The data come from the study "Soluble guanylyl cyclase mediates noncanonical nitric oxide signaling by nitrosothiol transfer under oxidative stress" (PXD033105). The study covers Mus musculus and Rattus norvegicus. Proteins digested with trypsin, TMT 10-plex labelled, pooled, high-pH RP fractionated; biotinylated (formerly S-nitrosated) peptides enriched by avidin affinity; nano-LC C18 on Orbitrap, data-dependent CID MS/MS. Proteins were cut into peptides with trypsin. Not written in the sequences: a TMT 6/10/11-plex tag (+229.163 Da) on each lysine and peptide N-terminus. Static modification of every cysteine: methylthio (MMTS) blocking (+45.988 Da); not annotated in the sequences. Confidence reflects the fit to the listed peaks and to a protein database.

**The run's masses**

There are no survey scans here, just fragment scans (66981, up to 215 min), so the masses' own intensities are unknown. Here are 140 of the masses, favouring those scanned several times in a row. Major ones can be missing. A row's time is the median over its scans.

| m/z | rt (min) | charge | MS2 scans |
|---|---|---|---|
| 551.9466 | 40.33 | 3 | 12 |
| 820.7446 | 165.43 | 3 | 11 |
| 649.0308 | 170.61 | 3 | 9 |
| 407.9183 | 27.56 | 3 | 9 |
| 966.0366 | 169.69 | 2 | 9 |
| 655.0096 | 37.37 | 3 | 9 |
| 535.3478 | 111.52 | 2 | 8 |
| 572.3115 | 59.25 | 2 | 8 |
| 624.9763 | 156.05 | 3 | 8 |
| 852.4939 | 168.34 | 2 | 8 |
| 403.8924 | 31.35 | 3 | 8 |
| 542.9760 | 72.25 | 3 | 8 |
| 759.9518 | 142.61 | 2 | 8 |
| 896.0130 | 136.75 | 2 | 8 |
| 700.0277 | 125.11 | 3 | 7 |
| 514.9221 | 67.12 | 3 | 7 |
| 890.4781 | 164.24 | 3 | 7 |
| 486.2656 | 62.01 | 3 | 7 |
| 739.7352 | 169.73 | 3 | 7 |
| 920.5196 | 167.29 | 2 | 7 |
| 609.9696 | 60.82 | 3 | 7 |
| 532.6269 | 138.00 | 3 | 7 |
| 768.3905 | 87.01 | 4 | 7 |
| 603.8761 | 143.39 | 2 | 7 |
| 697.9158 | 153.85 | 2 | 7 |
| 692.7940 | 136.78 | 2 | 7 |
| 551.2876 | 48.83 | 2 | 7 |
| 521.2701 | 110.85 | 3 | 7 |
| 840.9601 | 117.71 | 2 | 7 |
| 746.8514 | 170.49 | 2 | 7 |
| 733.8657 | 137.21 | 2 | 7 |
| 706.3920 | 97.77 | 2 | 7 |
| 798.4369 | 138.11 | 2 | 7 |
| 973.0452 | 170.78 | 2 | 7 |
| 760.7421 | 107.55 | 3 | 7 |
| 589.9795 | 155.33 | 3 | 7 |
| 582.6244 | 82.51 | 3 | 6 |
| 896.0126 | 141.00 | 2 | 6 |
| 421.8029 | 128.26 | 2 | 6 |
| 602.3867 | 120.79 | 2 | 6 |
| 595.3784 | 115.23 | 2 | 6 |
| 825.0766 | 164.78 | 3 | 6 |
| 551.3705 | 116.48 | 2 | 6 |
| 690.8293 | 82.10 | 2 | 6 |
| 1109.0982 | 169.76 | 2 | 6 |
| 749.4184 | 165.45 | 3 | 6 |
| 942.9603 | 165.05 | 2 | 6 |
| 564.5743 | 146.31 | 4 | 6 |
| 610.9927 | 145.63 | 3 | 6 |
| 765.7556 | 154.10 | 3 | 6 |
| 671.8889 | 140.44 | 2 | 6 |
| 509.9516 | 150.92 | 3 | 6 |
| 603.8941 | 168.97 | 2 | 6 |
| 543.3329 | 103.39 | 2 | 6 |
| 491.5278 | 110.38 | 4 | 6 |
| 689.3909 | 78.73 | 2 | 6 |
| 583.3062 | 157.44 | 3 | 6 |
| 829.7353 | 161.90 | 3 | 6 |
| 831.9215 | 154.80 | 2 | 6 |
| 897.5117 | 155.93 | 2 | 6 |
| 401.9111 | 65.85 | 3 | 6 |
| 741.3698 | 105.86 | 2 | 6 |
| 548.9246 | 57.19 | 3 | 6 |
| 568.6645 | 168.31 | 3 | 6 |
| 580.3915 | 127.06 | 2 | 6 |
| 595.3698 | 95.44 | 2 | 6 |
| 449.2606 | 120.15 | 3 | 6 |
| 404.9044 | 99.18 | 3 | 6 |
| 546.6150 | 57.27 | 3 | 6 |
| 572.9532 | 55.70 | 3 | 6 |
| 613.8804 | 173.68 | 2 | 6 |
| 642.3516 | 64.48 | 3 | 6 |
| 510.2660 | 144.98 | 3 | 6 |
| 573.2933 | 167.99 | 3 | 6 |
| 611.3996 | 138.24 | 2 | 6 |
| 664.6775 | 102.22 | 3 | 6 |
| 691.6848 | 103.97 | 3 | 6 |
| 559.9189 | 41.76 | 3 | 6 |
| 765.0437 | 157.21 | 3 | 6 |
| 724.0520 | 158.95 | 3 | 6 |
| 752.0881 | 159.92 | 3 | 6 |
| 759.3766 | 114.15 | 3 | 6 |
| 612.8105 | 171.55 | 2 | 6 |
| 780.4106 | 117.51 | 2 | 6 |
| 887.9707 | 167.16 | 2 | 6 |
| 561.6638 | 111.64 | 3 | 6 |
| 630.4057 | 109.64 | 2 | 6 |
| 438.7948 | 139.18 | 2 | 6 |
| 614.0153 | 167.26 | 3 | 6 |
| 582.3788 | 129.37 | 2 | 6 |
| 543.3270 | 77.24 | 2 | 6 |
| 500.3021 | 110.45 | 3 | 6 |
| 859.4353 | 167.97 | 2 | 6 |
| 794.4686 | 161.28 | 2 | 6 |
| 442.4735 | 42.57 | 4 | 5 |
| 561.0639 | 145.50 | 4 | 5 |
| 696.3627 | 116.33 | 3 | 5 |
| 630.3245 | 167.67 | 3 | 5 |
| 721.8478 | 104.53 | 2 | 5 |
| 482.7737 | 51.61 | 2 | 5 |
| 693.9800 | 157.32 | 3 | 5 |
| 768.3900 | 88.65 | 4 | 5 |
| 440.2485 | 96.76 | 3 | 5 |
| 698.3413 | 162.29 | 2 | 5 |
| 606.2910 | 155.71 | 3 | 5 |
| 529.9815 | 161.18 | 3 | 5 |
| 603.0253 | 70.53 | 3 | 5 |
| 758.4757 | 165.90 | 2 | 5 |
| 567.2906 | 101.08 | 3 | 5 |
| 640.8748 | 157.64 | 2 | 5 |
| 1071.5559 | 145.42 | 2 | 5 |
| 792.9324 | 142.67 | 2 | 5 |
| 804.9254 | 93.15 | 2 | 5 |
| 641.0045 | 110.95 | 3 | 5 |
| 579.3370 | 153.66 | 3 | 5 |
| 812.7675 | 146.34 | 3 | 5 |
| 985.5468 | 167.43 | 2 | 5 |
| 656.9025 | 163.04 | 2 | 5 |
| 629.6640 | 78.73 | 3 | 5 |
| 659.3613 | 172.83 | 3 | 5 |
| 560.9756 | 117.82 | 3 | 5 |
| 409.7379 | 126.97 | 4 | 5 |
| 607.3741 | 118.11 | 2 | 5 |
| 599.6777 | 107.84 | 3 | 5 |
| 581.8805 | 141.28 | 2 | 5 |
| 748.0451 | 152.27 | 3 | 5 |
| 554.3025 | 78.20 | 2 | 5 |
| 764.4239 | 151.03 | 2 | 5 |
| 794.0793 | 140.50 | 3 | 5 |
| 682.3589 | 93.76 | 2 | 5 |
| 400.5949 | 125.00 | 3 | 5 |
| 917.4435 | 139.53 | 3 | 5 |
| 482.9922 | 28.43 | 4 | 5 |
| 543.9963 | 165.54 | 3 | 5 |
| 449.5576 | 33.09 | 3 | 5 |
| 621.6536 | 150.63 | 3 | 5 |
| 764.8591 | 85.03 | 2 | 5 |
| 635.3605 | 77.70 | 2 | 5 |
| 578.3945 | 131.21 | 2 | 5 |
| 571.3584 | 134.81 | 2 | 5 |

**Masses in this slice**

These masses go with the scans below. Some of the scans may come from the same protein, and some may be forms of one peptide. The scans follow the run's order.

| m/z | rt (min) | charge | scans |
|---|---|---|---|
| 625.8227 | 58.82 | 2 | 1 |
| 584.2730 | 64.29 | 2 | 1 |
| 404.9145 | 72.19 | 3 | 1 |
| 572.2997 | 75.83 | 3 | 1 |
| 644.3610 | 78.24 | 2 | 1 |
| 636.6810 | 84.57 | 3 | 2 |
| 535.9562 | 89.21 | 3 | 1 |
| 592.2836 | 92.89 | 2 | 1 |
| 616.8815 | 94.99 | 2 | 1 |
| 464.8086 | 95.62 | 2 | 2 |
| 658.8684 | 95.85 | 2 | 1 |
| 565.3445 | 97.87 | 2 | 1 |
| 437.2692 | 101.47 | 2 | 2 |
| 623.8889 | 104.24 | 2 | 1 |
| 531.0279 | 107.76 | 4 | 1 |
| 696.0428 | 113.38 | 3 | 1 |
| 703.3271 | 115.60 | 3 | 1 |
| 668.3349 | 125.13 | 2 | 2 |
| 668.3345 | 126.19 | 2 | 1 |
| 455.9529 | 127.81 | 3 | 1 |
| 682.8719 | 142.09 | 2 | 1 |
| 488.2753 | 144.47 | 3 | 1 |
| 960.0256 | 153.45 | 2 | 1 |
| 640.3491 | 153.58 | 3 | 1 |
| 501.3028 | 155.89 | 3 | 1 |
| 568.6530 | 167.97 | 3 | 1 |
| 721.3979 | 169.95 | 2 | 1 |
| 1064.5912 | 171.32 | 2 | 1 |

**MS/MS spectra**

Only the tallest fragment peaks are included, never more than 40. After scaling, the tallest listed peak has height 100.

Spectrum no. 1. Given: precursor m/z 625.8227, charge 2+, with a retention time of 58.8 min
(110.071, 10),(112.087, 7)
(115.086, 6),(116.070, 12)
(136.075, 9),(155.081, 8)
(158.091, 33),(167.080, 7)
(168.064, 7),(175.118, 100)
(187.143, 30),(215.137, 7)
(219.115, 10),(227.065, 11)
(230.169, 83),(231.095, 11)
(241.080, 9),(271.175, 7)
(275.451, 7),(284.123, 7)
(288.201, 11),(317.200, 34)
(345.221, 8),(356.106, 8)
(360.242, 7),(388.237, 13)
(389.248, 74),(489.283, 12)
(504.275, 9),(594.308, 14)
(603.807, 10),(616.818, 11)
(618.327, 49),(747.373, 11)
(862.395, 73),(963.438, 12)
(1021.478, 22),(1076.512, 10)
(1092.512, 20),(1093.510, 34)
Explained peaks: y(1)+ (175.12), y(2)+ (288.20), y(3)+ (389.25), y(4)+ (504.28), b(1)+ (317.20), b(2)+ (388.24), b(3)+ (489.28), b(4)+ (618.33), b(5)+ (747.37), b(6)+ (862.40), b(7)+ (963.44), b(8)+ (1076.51), y(1)-NH3+ (158.09), y(2)-NH3+ (271.18), a(2)+ (360.24), precursor-H2O++ (616.82), int. TI-CO (187.14), int. TI (215.14), int. TE (231.10), immonium R-NH3 (112.09), cleaved tag (230.17)
Shortlist: {"SATEEDTIR": "99%"}
Source protein: LYR motif-containing protein 2 (Lyrm2, B2GV91, Rattus norvegicus)

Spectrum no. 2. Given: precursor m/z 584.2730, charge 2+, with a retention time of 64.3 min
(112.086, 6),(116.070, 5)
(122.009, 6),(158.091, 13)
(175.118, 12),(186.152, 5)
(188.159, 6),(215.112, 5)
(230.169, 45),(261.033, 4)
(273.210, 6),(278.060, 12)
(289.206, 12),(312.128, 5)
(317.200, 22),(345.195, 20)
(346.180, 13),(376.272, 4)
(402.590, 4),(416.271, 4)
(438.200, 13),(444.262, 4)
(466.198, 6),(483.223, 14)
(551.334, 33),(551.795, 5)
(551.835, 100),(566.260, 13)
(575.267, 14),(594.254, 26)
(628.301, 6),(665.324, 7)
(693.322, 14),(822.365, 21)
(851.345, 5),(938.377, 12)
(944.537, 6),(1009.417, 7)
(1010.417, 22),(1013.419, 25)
Explained peaks: y(1)+ (175.12), y(3)+ (346.18), y(7)+ (851.35), b(1)+ (317.20), b(2)+ (466.20), b(3)+ (594.25), b(4)+ (693.32), b(5)+ (822.37), y(1)-NH3+ (158.09), y(2)-NH3+ (215.11), a(1)+ (289.21), a(2)+ (438.20), a(3)+ (566.26), a(4)+ (665.32), precursor-H2O++ (575.27), immonium R-NH3 (112.09), cleaved tag (230.17)
Shortlist: {"SCQVENGR": "99%"}
Source protein: Muscleblind-like protein 2 (Mbnl2, F2Z3T4, Rattus norvegicus) (or a close relative)

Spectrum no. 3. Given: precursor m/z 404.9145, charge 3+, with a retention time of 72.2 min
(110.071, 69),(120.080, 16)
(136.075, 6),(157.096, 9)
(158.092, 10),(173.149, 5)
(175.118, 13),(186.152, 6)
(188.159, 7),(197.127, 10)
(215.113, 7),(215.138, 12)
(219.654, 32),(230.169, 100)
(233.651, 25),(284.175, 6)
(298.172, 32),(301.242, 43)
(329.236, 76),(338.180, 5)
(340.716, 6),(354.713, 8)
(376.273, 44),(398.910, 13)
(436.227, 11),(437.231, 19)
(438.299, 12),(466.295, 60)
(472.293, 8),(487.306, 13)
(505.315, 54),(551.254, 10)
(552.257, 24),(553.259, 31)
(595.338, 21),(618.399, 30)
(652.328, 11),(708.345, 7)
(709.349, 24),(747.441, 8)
Explained peaks: none made
Shortlist: no peptide assigned

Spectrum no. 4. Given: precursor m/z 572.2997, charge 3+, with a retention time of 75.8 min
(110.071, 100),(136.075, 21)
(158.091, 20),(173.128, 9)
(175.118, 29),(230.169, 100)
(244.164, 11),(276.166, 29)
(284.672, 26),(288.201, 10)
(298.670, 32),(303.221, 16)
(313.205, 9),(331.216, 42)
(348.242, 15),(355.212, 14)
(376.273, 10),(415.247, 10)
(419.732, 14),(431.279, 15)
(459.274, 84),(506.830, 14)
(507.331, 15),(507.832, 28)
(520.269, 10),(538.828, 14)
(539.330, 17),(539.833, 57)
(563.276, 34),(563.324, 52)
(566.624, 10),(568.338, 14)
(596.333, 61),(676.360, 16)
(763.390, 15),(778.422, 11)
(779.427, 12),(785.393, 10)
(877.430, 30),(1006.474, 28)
Explained peaks: y(1)+ (175.12), y(2)+ (276.17), y(5)+ (563.28), y(6)+ (676.36), y(7)+ (763.39), y(8)+ (877.43), y(9)+ (1006.47), b(1)+ (331.22), b(2)+ (459.27), b(3)+ (596.33), b(3)++ (298.67), b(4)++ (355.21), b(5)++ (419.73), b(7)++ (520.27), y(1)-NH3+ (158.09), a(1)+ (303.22), a(2)+ (431.28), a(3)+ (568.34), precursor-NH3+++ (566.62), immonium H (110.07), cleaved tag (230.17)
Shortlist: {"TQHLENSLSAETR": "99%"}
Source protein: Macoilin (Maco1, Q4V7D3, Rattus norvegicus)

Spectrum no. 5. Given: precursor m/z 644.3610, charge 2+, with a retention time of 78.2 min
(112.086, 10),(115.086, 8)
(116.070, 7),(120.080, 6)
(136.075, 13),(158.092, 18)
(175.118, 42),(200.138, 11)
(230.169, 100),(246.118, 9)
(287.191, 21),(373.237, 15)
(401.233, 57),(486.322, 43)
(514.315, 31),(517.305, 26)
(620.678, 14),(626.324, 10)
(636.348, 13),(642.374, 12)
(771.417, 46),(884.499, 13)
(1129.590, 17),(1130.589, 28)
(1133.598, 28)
Explained peaks: y(1)+ (175.12), y(4)+ (517.31), b(1)+ (287.19), b(2)+ (401.23), b(3)+ (514.32), b(4)+ (642.37), b(5)+ (771.42), b(6)+ (884.50), y(1)-NH3+ (158.09), a(2)+ (373.24), a(3)+ (486.32), immonium R-NH3 (112.09), cleaved tag (230.17)
Shortlist: {"GNIQEIQTR": "99%"}
Source protein: Ribosome-releasing factor 2, mitochondrial (Gfm2, Q5BJP6, Rattus norvegicus)

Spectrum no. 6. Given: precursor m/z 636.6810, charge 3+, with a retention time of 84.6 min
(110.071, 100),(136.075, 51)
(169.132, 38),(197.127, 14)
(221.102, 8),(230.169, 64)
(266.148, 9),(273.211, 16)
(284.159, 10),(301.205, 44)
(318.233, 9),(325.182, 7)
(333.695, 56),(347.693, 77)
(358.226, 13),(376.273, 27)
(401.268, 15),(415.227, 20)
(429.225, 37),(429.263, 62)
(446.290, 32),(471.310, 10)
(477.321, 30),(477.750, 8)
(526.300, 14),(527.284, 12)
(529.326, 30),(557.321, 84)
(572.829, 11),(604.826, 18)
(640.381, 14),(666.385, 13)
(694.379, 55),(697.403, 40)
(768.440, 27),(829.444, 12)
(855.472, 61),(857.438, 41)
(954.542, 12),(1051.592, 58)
Explained peaks: y(1)+ (376.27), y(2)+ (477.32), y(3)+ (640.38), y(4)+ (697.40), y(5)+ (768.44), y(6)+ (855.47), y(7)+ (954.54), y(8)+ (1051.59), y(8)++ (526.30), b(1)+ (301.21), b(2)+ (429.26), b(3)+ (557.32), b(4)+ (694.38), b(4)++ (347.69), b(5)+ (857.44), b(5)++ (429.23), b(6)++ (477.75), b(7)++ (527.28), a(1)+ (273.21), a(2)+ (401.27), a(3)+ (529.33), a(4)+ (666.39), a(5)+ (829.44), int. PV-CO (169.13), int. PV (197.13), int. PVS-H2O (266.15), int. PVS (284.16), immonium H (110.07), immonium Y (136.08), cleaved tag (230.17)
Shortlist: {"AQQHYPVSAGYTK": "99%"}
Source protein: Lipoprotein lipase (Lpl, Q06000, Rattus norvegicus)

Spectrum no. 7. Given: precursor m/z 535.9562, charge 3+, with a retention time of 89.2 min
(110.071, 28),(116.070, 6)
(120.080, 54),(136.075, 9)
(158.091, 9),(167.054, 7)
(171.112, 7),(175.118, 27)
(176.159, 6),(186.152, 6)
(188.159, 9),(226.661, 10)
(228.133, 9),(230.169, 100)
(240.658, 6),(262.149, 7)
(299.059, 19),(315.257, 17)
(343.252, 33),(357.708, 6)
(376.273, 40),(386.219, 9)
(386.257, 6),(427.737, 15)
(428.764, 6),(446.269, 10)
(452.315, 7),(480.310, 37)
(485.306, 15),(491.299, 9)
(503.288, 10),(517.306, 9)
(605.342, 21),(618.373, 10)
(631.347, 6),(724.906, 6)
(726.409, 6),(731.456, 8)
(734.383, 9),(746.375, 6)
Explained peaks: y(1)+ (376.27), y(2)+ (491.30), y(3)+ (605.34), y(4)+ (734.38), b(1)+ (343.25), b(2)+ (480.31), b(2)++ (240.66), b(4)++ (357.71), b(5)++ (386.22), b(6)-H2O++ (427.74), a(1)+ (315.26), a(2)+ (452.32), immonium H (110.07), immonium F (120.08), cleaved tag (230.17)
Shortlist: {"IHFSGTENDK": "99%"}
Source protein: Lipoprotein lipase (Lpl, Q06000, Rattus norvegicus)

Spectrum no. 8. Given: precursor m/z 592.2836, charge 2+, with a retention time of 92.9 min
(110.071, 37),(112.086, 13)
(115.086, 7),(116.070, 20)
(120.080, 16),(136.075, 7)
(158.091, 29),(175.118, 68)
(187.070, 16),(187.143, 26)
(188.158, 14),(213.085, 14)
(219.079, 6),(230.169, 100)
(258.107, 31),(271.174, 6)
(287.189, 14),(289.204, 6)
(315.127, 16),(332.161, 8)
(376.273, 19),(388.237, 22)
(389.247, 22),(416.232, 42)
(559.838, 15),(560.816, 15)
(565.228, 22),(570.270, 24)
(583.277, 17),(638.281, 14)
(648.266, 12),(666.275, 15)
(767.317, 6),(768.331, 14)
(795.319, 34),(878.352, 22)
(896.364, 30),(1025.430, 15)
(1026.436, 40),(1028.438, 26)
Explained peaks: y(1)+ (175.12), y(3)+ (389.25), y(6)+ (768.33), b(1)+ (287.19), b(2)+ (416.23), b(3)+ (565.23), b(4)+ (666.28), b(5)+ (795.32), b(6)+ (896.36), y(1)-NH3+ (158.09), y(2)-NH3+ (271.17), b(4)-H2O+ (648.27), b(6)-H2O+ (878.35), a(2)+ (388.24), a(4)+ (638.28), a(5)+ (767.32), precursor-H2O++ (583.28), immonium R-NH3 (112.09), cleaved tag (230.17)
Shortlist: {"GECTETLR": "99%"}
Source protein: Macoilin (Maco1, Q4V7D3, Rattus norvegicus)

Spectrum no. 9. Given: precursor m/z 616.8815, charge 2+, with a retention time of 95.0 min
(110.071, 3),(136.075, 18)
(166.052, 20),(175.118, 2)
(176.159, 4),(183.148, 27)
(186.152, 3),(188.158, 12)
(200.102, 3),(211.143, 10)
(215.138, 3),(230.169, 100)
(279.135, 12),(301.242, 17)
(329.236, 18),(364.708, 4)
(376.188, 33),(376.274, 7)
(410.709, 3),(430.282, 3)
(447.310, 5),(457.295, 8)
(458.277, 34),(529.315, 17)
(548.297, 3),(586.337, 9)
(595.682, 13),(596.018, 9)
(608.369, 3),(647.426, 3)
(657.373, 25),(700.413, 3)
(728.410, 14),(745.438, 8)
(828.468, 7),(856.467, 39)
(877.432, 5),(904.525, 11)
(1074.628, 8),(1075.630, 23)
Explained peaks: y(1)+ (376.27), y(2)+ (447.31), y(4)+ (647.43), y(6)+ (904.53), b(1)+ (329.24), b(2)+ (457.30), b(3)+ (586.34), y(2)-NH3+ (430.28), a(1)+ (301.24), precursor-NH3++ (608.37), cleaved tag (230.17)
Shortlist: {"VQESLAK": "95%"}
Source protein: Antigen peptide transporter 1 (Tap1, P36370, Rattus norvegicus)

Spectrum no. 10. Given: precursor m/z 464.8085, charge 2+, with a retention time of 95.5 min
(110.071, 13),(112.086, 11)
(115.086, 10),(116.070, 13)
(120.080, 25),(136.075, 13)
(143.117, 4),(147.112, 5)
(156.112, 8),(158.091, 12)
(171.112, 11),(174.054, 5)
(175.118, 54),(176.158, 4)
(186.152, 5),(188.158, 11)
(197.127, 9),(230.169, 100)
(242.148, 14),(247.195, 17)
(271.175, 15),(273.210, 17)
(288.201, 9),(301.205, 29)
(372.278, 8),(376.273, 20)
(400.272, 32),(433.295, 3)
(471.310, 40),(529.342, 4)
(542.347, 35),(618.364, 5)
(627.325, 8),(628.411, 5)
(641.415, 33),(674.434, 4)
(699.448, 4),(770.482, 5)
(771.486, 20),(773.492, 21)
Explained peaks: none made
Shortlist: not identified

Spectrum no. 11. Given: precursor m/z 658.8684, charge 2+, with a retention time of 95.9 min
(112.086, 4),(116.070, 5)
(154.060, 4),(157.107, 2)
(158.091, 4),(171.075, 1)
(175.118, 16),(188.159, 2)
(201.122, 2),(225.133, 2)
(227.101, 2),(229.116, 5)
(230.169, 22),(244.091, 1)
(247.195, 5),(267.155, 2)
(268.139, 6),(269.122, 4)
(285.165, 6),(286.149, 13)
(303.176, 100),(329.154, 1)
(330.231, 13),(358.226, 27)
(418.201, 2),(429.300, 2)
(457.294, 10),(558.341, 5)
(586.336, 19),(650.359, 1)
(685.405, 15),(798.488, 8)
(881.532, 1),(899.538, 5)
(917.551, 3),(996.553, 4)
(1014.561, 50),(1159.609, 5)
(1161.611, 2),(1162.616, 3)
Explained peaks: y(1)+ (175.12), y(2)+ (303.18), y(3)+ (418.20), b(1)+ (358.23), b(6)+ (899.54), b(7)+ (1014.56), y(1)-H2O+ (157.11), y(1)-NH3+ (158.09), y(2)-H2O+ (285.17), y(2)-NH3+ (286.15), b(7)-H2O+ (996.55), a(1)+ (330.23), precursor-NH3++ (650.36), int. DQ (244.09), immonium R-NH3 (112.09), cleaved tag (230.17)
Shortlist: {"QSRARADQR": "60%"}
Source protein: Citron rho-interacting kinase (Cit, E9PSL7, Rattus norvegicus), if the peptide is right

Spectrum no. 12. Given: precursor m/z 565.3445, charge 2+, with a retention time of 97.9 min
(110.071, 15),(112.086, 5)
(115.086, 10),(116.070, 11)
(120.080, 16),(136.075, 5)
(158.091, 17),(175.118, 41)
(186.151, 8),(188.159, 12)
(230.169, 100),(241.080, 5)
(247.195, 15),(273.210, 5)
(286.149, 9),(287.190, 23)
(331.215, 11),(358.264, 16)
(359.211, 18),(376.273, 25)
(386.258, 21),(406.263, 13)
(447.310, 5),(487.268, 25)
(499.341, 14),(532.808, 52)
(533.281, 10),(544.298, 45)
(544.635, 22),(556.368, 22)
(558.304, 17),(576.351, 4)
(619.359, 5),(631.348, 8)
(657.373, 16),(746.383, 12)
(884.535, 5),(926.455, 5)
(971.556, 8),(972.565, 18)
Explained peaks: y(1)+ (175.12), y(7)+ (631.35), b(1)+ (287.19), b(2)+ (386.26), b(3)+ (499.34), b(4)+ (556.37), b(8)+ (884.54), y(1)-NH3+ (158.09), y(3)-NH3+ (286.15), a(2)+ (358.26), immonium R-NH3 (112.09), cleaved tag (230.17)
Shortlist: {"GVLGVTAGAR": "99%"}
Source protein: Antigen peptide transporter 1 (Tap1, P36370, Rattus norvegicus)

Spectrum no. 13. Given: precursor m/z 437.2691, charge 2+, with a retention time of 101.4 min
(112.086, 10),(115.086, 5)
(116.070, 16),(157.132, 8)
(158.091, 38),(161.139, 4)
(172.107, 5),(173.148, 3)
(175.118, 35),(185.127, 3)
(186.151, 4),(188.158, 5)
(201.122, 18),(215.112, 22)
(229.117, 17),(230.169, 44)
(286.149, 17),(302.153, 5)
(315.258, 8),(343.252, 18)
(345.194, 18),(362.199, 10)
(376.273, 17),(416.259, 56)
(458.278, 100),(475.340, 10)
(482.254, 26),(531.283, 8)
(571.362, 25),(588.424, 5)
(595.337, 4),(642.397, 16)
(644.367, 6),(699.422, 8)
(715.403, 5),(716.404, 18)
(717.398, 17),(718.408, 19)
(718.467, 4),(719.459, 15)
Explained peaks: none made
Shortlist: no peptide assigned

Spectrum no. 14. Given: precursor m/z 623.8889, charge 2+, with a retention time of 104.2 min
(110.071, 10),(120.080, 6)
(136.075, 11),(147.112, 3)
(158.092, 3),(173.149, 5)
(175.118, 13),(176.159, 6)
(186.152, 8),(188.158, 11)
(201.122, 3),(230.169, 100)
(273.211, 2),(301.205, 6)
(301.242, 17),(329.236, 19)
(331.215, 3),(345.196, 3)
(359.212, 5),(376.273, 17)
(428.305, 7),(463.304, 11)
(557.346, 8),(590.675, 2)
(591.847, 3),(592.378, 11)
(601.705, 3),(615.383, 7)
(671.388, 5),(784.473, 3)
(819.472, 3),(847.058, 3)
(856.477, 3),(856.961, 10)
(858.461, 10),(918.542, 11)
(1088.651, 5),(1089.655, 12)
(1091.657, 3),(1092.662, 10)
Explained peaks: y(1)+ (376.27), y(2)+ (463.30), y(5)+ (819.47), y(6)+ (918.54), b(1)+ (329.24), b(2)+ (428.31), b(3)+ (557.35), b(4)+ (671.39), b(5)+ (784.47), a(1)+ (301.24), cleaved tag (230.17)
Shortlist: {"VVENISK": "99%"}
Source protein: F-box/LRR-repeat protein 20 (Fbxl20, Q9QZH7, Rattus norvegicus) (or a close relative)

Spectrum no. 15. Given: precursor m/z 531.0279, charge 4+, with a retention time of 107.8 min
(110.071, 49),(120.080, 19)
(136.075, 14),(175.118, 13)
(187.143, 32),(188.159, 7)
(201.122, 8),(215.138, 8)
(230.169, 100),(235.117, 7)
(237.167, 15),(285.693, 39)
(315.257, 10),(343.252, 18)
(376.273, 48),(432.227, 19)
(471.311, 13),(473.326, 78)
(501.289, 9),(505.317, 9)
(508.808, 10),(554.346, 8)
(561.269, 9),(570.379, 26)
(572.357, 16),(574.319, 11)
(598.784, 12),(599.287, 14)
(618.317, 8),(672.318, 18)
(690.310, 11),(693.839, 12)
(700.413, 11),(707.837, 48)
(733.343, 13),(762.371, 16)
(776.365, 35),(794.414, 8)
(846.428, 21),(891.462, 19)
Explained peaks: y(1)+ (376.27), y(2)+ (473.33), y(2)++ (237.17), y(3)+ (570.38), y(3)++ (285.69), b(2)+ (432.23), b(3)+ (561.27), b(4)+ (690.31), b(6)++ (598.78), b(7)++ (672.32), b(8)++ (707.84), b(9)++ (776.37), int. HP (235.12), immonium H (110.07), immonium F (120.08), cleaved tag (230.17), b(6)++ isotope (599.29)
Shortlist: {"SDEECKFAHPPK": "99%"}
Source protein: Muscleblind-like protein 2 (Mbnl2, F2Z3T4, Rattus norvegicus)
Another precursor seems to contribute: IQTQPGYANTLR (3+), giving y(1)+ (175.12), b(2)+ (471.31), b(3)+ (572.36), b(4)+ (700.41), y(7)+ (794.41), y(8)+ (891.46)

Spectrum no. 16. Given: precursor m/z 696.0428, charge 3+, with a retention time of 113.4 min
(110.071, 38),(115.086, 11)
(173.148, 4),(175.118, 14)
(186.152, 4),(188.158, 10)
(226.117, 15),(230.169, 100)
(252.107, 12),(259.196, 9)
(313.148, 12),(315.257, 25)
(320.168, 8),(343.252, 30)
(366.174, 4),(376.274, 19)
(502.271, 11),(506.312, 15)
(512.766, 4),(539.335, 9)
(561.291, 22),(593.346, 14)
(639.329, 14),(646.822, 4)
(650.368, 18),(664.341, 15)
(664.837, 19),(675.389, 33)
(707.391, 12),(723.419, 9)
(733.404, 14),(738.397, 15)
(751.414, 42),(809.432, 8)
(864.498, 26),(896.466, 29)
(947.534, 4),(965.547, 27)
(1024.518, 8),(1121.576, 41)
Explained peaks: y(1)+ (175.12), y(4)+ (502.27), y(5)+ (639.33), y(5)++ (320.17), y(6)+ (738.40), y(7)+ (809.43), y(8)+ (896.47), y(9)+ (1024.52), y(9)++ (512.77), y(10)+ (1121.58), y(10)++ (561.29), b(1)+ (343.25), b(2)+ (506.31), b(3)+ (593.35), b(4)+ (650.37), b(5)+ (751.41), b(6)+ (864.50), b(7)+ (965.55), b(5)-H2O+ (733.40), b(7)-H2O+ (947.53), a(1)+ (315.26), a(5)+ (723.42), int. PQ (226.12), int. HN (252.11), int. PQS (313.15), immonium H (110.07), cleaved tag (230.17)
Shortlist: {"IYSGTLTPQSAVHNVNR": "99%"}
Source protein: Ribosome-releasing factor 2, mitochondrial (Gfm2, Q5BJP6, Rattus norvegicus)

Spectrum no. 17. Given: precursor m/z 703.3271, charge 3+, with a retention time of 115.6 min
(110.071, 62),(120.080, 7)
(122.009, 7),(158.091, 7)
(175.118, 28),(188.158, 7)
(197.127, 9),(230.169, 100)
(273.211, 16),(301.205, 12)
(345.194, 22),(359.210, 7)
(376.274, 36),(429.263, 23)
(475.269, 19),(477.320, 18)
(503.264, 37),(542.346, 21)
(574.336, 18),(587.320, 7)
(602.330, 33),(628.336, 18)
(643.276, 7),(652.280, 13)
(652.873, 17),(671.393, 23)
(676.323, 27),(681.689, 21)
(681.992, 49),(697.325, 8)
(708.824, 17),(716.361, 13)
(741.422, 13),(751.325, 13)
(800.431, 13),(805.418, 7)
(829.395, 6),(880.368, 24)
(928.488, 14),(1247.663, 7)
Explained peaks: y(1)+ (175.12), y(6)+ (805.42), b(1)+ (359.21), b(3)+ (503.26), b(4)+ (602.33), b(5)+ (751.33), b(6)+ (880.37), b(10)++ (652.28), b(11)++ (708.82), b(13)++ (829.40), y(1)-NH3+ (158.09), y(5)-CH4SO+ (628.34), y(6)-CH4SO+ (741.42), b(10)-H2O++ (643.28), a(3)+ (475.27), a(4)+ (574.34), precursor-CH4SO+++ (681.99), precursor-H2O+++ (697.33), immonium H (110.07), cleaved tag (230.17)
Shortlist: {"EGSVCEQGTHLQLM[+15.9949]ER": "99%"}
Source protein: Antigen peptide transporter 1 (Tap1, P36370, Rattus norvegicus)

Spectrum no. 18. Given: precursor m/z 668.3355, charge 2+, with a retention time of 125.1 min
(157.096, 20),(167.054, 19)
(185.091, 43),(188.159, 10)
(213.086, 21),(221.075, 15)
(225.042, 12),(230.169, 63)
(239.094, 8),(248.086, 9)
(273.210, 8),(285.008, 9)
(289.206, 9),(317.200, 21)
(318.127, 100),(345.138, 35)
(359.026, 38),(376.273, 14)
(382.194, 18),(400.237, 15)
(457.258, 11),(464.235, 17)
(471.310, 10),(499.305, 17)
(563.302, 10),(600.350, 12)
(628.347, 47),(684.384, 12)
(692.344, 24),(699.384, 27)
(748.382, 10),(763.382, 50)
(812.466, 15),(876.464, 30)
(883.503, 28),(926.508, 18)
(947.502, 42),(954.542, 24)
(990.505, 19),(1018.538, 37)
Explained peaks: y(2)+ (221.08), y(3)+ (318.13), b(1)+ (317.20), b(2)+ (464.24), b(3)+ (563.30), b(4)+ (692.34), b(5)+ (763.38), b(6)+ (876.46), b(7)+ (947.50), b(8)+ (1018.54), b(2)-CH4SO+ (400.24), b(3)-CH4SO+ (499.31), b(4)-CH4SO+ (628.35), b(5)-CH4SO+ (699.38), b(6)-CH4SO+ (812.47), b(7)-CH4SO+ (883.50), b(8)-CH4SO+ (954.54), a(1)+ (289.21), cleaved tag (230.17)
Shortlist: {"SM[+15.9949]VEALAAPSD": "99%"}
Source protein: Antigen peptide transporter 1 (Tap1, P36370, Rattus norvegicus)

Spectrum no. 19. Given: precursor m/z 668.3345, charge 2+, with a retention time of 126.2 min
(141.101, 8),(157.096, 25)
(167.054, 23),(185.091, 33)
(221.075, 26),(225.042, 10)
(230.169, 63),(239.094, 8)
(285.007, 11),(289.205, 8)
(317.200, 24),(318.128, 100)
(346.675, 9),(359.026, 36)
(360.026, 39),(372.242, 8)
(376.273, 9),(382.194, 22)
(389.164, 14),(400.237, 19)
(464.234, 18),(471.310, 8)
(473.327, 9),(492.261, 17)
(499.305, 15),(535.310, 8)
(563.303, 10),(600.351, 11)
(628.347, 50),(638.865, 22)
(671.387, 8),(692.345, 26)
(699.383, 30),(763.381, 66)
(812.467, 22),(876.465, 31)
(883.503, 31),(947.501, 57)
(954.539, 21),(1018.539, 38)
The same precursor as scan 18. The peaks in common include that scan's b(3)+, b(4)+, b(5)+, b(6)+, b(7)+, b(8)+, y(2)+ and y(3)+.
Explained peaks: y(2)+ (221.08), y(3)+ (318.13), y(4)+ (389.16), b(1)+ (317.20), b(2)+ (464.23), b(3)+ (563.30), b(4)+ (692.35), b(5)+ (763.38), b(6)+ (876.47), b(7)+ (947.50), b(8)+ (1018.54), b(2)-CH4SO+ (400.24), b(3)-CH4SO+ (499.31), b(4)-CH4SO+ (628.35), b(5)-CH4SO+ (699.38), b(6)-CH4SO+ (812.47), b(7)-CH4SO+ (883.50), b(8)-CH4SO+ (954.54), a(1)+ (289.21), a(3)+ (535.31), int. PS-CO (157.10), int. PS (185.09), cleaved tag (230.17)
Shortlist: {"SM[+15.9949]VEALAAPSD": "99%"}
Source protein: Antigen peptide transporter 1 (Tap1, P36370, Rattus norvegicus)

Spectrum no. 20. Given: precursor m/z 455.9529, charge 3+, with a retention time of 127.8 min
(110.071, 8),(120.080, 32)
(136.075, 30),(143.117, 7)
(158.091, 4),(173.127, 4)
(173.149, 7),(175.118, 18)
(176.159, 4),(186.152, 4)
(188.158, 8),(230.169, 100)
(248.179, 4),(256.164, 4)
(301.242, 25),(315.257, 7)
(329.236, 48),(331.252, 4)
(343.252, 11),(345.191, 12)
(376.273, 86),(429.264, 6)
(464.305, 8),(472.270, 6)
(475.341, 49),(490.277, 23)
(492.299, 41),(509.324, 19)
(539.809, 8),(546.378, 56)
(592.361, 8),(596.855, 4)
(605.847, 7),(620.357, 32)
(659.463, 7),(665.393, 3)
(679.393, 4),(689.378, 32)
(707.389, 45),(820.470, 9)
Explained peaks: y(1)+ (376.27), y(2)+ (475.34), y(3)+ (546.38), y(4)+ (659.46), b(1)+ (329.24), b(2)+ (492.30), b(3)+ (620.36), b(4)+ (707.39), b(5)+ (820.47), y(6)-NH3++ (429.26), b(4)-H2O+ (689.38), a(1)+ (301.24), a(2)+ (464.31), a(3)+ (592.36), a(4)+ (679.39), immonium Y (136.08), cleaved tag (230.17)
Shortlist: {"VYQSLAVK": "99%"}
Source protein: Antigen peptide transporter 1 (Tap1, P36370, Rattus norvegicus)

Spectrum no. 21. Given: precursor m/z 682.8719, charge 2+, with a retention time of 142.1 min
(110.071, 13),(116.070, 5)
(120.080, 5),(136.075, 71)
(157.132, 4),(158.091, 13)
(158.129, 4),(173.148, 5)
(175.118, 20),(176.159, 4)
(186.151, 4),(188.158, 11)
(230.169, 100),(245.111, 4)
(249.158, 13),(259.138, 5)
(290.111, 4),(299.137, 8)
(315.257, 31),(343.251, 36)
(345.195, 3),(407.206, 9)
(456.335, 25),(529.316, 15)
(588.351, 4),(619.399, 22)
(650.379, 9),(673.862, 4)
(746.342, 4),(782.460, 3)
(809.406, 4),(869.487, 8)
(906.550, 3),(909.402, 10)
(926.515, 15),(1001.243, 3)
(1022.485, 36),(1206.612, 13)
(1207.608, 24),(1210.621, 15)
Explained peaks: y(1)+ (175.12), y(6)+ (746.34), y(7)+ (909.40), y(8)+ (1022.49), b(1)+ (343.25), b(2)+ (456.34), b(3)+ (619.40), b(4)+ (782.46), b(5)+ (869.49), b(6)+ (926.52), y(1)-NH3+ (158.09), y(2)-NH3+ (259.14), a(1)+ (315.26), precursor-H2O++ (673.86), immonium Y (136.08), cleaved tag (230.17)
Shortlist: {"ILYYSGYTR": "99%"}
Source protein: Ribosome-releasing factor 2, mitochondrial (Gfm2, Q5BJP6, Rattus norvegicus)

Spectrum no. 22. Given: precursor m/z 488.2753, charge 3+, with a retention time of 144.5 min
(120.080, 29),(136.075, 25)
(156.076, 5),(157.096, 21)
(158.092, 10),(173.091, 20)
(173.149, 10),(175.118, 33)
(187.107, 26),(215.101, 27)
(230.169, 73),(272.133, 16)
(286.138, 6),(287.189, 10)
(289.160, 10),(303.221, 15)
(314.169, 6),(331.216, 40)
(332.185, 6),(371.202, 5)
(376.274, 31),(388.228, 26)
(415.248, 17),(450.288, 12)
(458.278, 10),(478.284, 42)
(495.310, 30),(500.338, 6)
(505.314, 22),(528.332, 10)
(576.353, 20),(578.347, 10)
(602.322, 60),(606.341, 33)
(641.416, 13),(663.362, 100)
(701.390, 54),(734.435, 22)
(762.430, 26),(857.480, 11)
Explained peaks: y(1)+ (175.12), y(2)+ (289.16), y(3)+ (388.23), y(5)+ (602.32), y(6)+ (701.39), y(8)+ (857.48), b(1)+ (331.22), b(2)+ (478.28), b(3)+ (606.34), b(4)+ (663.36), b(5)+ (762.43), y(1)-NH3+ (158.09), y(2)-NH3+ (272.13), y(3)-NH3+ (371.20), a(1)+ (303.22), a(2)+ (450.29), a(3)+ (578.35), a(5)+ (734.44), int. GV (157.10), int. VD-CO (187.11), int. VD (215.10), int. VVD (314.17), immonium F (120.08), cleaved tag (230.17)
Shortlist: {"TFQGVVDVVNR": "99%"}
Source protein: Ribosome-releasing factor 2, mitochondrial (Gfm2, Q5BJP6, Rattus norvegicus)

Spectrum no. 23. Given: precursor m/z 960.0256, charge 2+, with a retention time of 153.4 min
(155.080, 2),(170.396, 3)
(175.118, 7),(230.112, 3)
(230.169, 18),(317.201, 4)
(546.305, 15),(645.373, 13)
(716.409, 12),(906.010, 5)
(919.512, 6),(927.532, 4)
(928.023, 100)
Explained peaks: y(1)+ (175.12), b(1)+ (317.20), b(3)+ (546.31), b(4)+ (645.37), b(5)+ (716.41), precursor-CH4SO++ (928.02), cleaved tag (230.17)
Shortlist: {"STQVALEALSAM[+15.9949]PTVR": "90%"}
Source protein: Antigen peptide transporter 1 (Tap1, P36370, Rattus norvegicus)

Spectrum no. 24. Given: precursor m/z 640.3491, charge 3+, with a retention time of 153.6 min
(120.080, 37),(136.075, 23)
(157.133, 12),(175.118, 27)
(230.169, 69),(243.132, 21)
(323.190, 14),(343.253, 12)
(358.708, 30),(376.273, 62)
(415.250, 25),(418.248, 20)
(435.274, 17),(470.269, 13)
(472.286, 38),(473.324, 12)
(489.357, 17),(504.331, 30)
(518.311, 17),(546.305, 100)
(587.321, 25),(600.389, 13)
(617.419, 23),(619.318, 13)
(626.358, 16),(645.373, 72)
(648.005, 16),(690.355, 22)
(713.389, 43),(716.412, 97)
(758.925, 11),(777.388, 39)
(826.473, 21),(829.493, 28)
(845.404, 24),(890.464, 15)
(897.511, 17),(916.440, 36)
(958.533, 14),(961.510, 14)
The same neutral mass as scan 23, in a different charge state and at about the same time. Recurring here: that scan's b(3)+, b(4)+, b(5)+ and y(1)+.
Explained peaks: y(1)+ (175.12), y(4)+ (472.29), y(5)+ (619.32), y(6)+ (690.36), y(7)+ (777.39), y(8)+ (890.46), y(9)+ (961.51), b(2)+ (418.25), b(3)+ (546.31), b(4)+ (645.37), b(5)+ (716.41), b(6)+ (829.49), b(7)+ (958.53), y(6)-CH4SO+ (626.36), y(7)-CH4SO+ (713.39), y(8)-CH4SO+ (826.47), y(9)-CH4SO+ (897.51), a(3)+ (518.31), int. LE (243.13), cleaved tag (230.17)
Shortlist: {"STQVALEALSAM[+15.9949]PTVR": "99%"}
Source protein: Antigen peptide transporter 1 (Tap1, P36370, Rattus norvegicus)

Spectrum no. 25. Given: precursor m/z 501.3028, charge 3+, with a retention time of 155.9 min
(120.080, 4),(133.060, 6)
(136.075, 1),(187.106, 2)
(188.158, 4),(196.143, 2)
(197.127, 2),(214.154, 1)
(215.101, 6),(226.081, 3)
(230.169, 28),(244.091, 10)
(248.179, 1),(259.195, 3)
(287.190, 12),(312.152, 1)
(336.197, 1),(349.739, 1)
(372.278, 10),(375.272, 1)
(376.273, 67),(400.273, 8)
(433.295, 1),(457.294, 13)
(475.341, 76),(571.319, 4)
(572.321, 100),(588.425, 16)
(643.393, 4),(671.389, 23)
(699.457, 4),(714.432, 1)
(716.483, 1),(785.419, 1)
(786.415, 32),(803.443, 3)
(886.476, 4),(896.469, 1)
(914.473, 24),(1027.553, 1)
Explained peaks: y(1)+ (376.27), y(2)+ (475.34), y(3)+ (588.43), y(4)+ (716.48), b(1)+ (287.19), b(2)+ (400.27), b(3)+ (457.29), b(4)+ (572.32), b(5)+ (671.39), b(6)+ (786.42), b(7)+ (914.47), b(8)+ (1027.55), y(4)-NH3+ (699.46), b(7)-H2O+ (896.47), a(1)+ (259.20), a(2)+ (372.28), a(5)+ (643.39), a(7)+ (886.48), int. DV-CO (187.11), int. DV (215.10), int. DQ (244.09), cleaved tag (230.17)
Shortlist: {"GLGDVDQLVK": "99%"}
Source protein: Lipoprotein lipase (Lpl, Q06000, Rattus norvegicus)

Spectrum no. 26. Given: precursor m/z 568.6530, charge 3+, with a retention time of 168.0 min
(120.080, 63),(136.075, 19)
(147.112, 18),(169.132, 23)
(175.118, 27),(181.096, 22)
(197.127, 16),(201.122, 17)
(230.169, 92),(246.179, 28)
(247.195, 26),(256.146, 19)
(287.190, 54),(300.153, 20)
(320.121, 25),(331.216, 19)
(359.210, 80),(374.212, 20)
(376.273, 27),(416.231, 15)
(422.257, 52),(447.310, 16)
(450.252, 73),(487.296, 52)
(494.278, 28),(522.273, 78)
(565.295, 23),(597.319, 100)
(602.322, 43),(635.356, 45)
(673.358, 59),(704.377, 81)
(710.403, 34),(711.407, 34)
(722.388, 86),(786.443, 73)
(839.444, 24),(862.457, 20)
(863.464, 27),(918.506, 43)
Explained peaks: y(1)+ (175.12), y(3)+ (374.21), y(4)+ (487.30), y(5)+ (602.32), y(6)+ (673.36), y(7)+ (786.44), b(1)+ (359.21), b(2)+ (522.27), b(3)+ (635.36), b(4)+ (722.39), b(6)+ (918.51), b(4)-H2O+ (704.38), a(1)+ (331.22), a(2)+ (494.28), int. PV-CO (169.13), int. PV (197.13), int. LS (201.12), int. LAD (300.15), immonium Y (136.08), cleaved tag (230.17)
Shortlist: {"EYLSPVLADLAQR": "99%"}
Source protein: Ribosome-releasing factor 2, mitochondrial (Gfm2, Q5BJP6, Rattus norvegicus)

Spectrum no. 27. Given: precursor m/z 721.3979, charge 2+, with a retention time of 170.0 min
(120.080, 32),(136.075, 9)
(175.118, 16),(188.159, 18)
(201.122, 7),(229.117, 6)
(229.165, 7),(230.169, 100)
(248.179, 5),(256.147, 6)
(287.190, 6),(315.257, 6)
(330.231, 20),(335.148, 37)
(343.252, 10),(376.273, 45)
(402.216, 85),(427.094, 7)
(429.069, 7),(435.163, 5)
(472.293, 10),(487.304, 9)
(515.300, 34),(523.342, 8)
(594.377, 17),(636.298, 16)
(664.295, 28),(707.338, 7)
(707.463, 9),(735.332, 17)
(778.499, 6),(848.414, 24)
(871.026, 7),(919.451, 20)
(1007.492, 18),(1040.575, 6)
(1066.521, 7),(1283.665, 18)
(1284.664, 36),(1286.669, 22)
Explained peaks: y(1)+ (376.27), y(2)+ (523.34), y(3)+ (594.38), y(4)+ (707.46), y(5)+ (778.50), y(7)+ (1040.58), b(1)+ (287.19), b(2)+ (402.22), b(3)+ (515.30), b(4)+ (664.30), b(5)+ (735.33), b(6)+ (848.41), b(7)+ (919.45), b(8)+ (1066.52), a(3)+ (487.30), a(4)+ (636.30), a(5)+ (707.34), int. DL-CO (201.12), int. DL (229.12), immonium F (120.08), cleaved tag (230.17)
Shortlist: {"GDLCALAFK": "99%"}
Source protein: Ribosome-releasing factor 2, mitochondrial (Gfm2, Q5BJP6, Rattus norvegicus)

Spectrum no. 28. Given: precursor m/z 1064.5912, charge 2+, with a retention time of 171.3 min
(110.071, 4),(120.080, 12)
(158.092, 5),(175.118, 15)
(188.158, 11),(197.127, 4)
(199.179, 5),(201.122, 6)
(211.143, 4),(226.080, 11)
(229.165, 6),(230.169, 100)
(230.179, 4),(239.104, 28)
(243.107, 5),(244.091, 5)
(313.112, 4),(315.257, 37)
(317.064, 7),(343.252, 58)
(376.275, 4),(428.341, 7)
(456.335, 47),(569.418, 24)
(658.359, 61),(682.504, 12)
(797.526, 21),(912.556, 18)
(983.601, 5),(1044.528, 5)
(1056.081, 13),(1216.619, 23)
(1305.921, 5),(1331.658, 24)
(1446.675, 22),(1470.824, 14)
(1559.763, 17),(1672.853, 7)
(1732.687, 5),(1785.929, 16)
Explained peaks: y(1)+ (175.12), y(6)+ (658.36), y(10)+ (1044.53), y(12)+ (1216.62), y(13)+ (1331.66), y(14)+ (1446.68), y(15)+ (1559.76), y(16)+ (1672.85), y(17)+ (1785.93), b(1)+ (343.25), b(2)+ (456.34), b(3)+ (569.42), b(4)+ (682.50), b(5)+ (797.53), b(6)+ (912.56), b(7)+ (983.60), b(12)+ (1470.82), y(1)-NH3+ (158.09), a(1)+ (315.26), a(2)+ (428.34), precursor-NH3++ (1056.08), int. NQ (243.11), int. DAG (244.09), cleaved tag (230.17)
Shortlist: {"LLILDDATSALDAGNQLR": "99%"}
Source protein: Antigen peptide transporter 1 (Tap1, P36370, Rattus norvegicus)

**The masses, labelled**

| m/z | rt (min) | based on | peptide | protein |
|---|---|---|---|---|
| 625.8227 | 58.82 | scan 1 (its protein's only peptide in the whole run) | SATEEDTIR | Lyrm2 (rests on one peptide) |
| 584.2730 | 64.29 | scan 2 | SCQVENGR | Mbnl2 (or a close relative) |
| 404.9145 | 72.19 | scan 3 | unassigned | - |
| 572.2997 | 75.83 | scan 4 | TQHLENSLSAETR | Maco1 |
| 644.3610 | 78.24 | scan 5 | GNIQEIQTR | Gfm2 |
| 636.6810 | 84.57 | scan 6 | AQQHYPVSAGYTK | Lpl |
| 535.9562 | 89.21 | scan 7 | IHFSGTENDK | Lpl |
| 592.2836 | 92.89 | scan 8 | GECTETLR | Maco1 |
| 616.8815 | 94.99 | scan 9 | VQESLAK | Tap1 |
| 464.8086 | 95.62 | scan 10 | unassigned | - |
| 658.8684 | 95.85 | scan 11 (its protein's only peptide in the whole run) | QSRARADQR (uncertain) | Cit, if the peptide is right (rests on one peptide) |
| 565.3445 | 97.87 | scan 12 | GVLGVTAGAR | Tap1 |
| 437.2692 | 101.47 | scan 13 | unassigned | - |
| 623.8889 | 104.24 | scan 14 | VVENISK | Fbxl20 (or a close relative) |
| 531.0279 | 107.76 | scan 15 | SDEECKFAHPPK | Mbnl2 |
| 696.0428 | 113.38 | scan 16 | IYSGTLTPQSAVHNVNR | Gfm2 |
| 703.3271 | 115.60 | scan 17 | EGSVCEQGTHLQLM[+15.9949]ER | Tap1 |
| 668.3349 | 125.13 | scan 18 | SM[+15.9949]VEALAAPSD | Tap1 |
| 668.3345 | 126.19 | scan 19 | SM[+15.9949]VEALAAPSD | Tap1 |
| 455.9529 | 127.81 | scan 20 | VYQSLAVK | Tap1 |
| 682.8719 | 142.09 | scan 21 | ILYYSGYTR | Gfm2 |
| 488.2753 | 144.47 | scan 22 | TFQGVVDVVNR | Gfm2 |
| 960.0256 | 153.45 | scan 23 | STQVALEALSAM[+15.9949]PTVR | Tap1 |
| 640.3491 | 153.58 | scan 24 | STQVALEALSAM[+15.9949]PTVR | Tap1 |
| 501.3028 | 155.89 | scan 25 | GLGDVDQLVK | Lpl |
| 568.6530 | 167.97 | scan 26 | EYLSPVLADLAQR | Gfm2 |
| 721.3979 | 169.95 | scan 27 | GDLCALAFK | Gfm2 |
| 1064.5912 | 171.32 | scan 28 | LLILDDATSALDAGNQLR | Tap1 |

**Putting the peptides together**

- Scans 2 and 15: 2 peptides of Muscleblind-like protein 2 (Mbnl2, F2Z3T4, Rattus norvegicus). These scans cover residues 30-49 of its 373 residues. 1 of the peptides could also come from a close relative.
- Scans 4 and 8: 2 peptides of Macoilin (Maco1, Q4V7D3, Rattus norvegicus). These scans cover residues 500-507 and 565-577 of its 664 residues.
- Scans 5, 16, 21, 22, 26 and 27: 6 peptides of Ribosome-releasing factor 2, mitochondrial (Gfm2, Q5BJP6, Rattus norvegicus). These scans cover residues 90-98, 231-241, 365-373, 388-404, 696-708 and 710-718 of its 779 residues.
- Scans 6, 7 and 25: 3 peptides of Lipoprotein lipase (Lpl, Q06000, Rattus norvegicus). These scans cover residues 117-129, 256-265 and 347-356 of its 474 residues.
- Scans 9, 12, 17, 18, 19, 20, 23, 24 and 28: 7 peptides of Antigen peptide transporter 1 (Tap1, P36370, Rattus norvegicus). These scans cover residues 58-67, 325-355, 640-657, 694-709 and 715-725 of its 725 residues.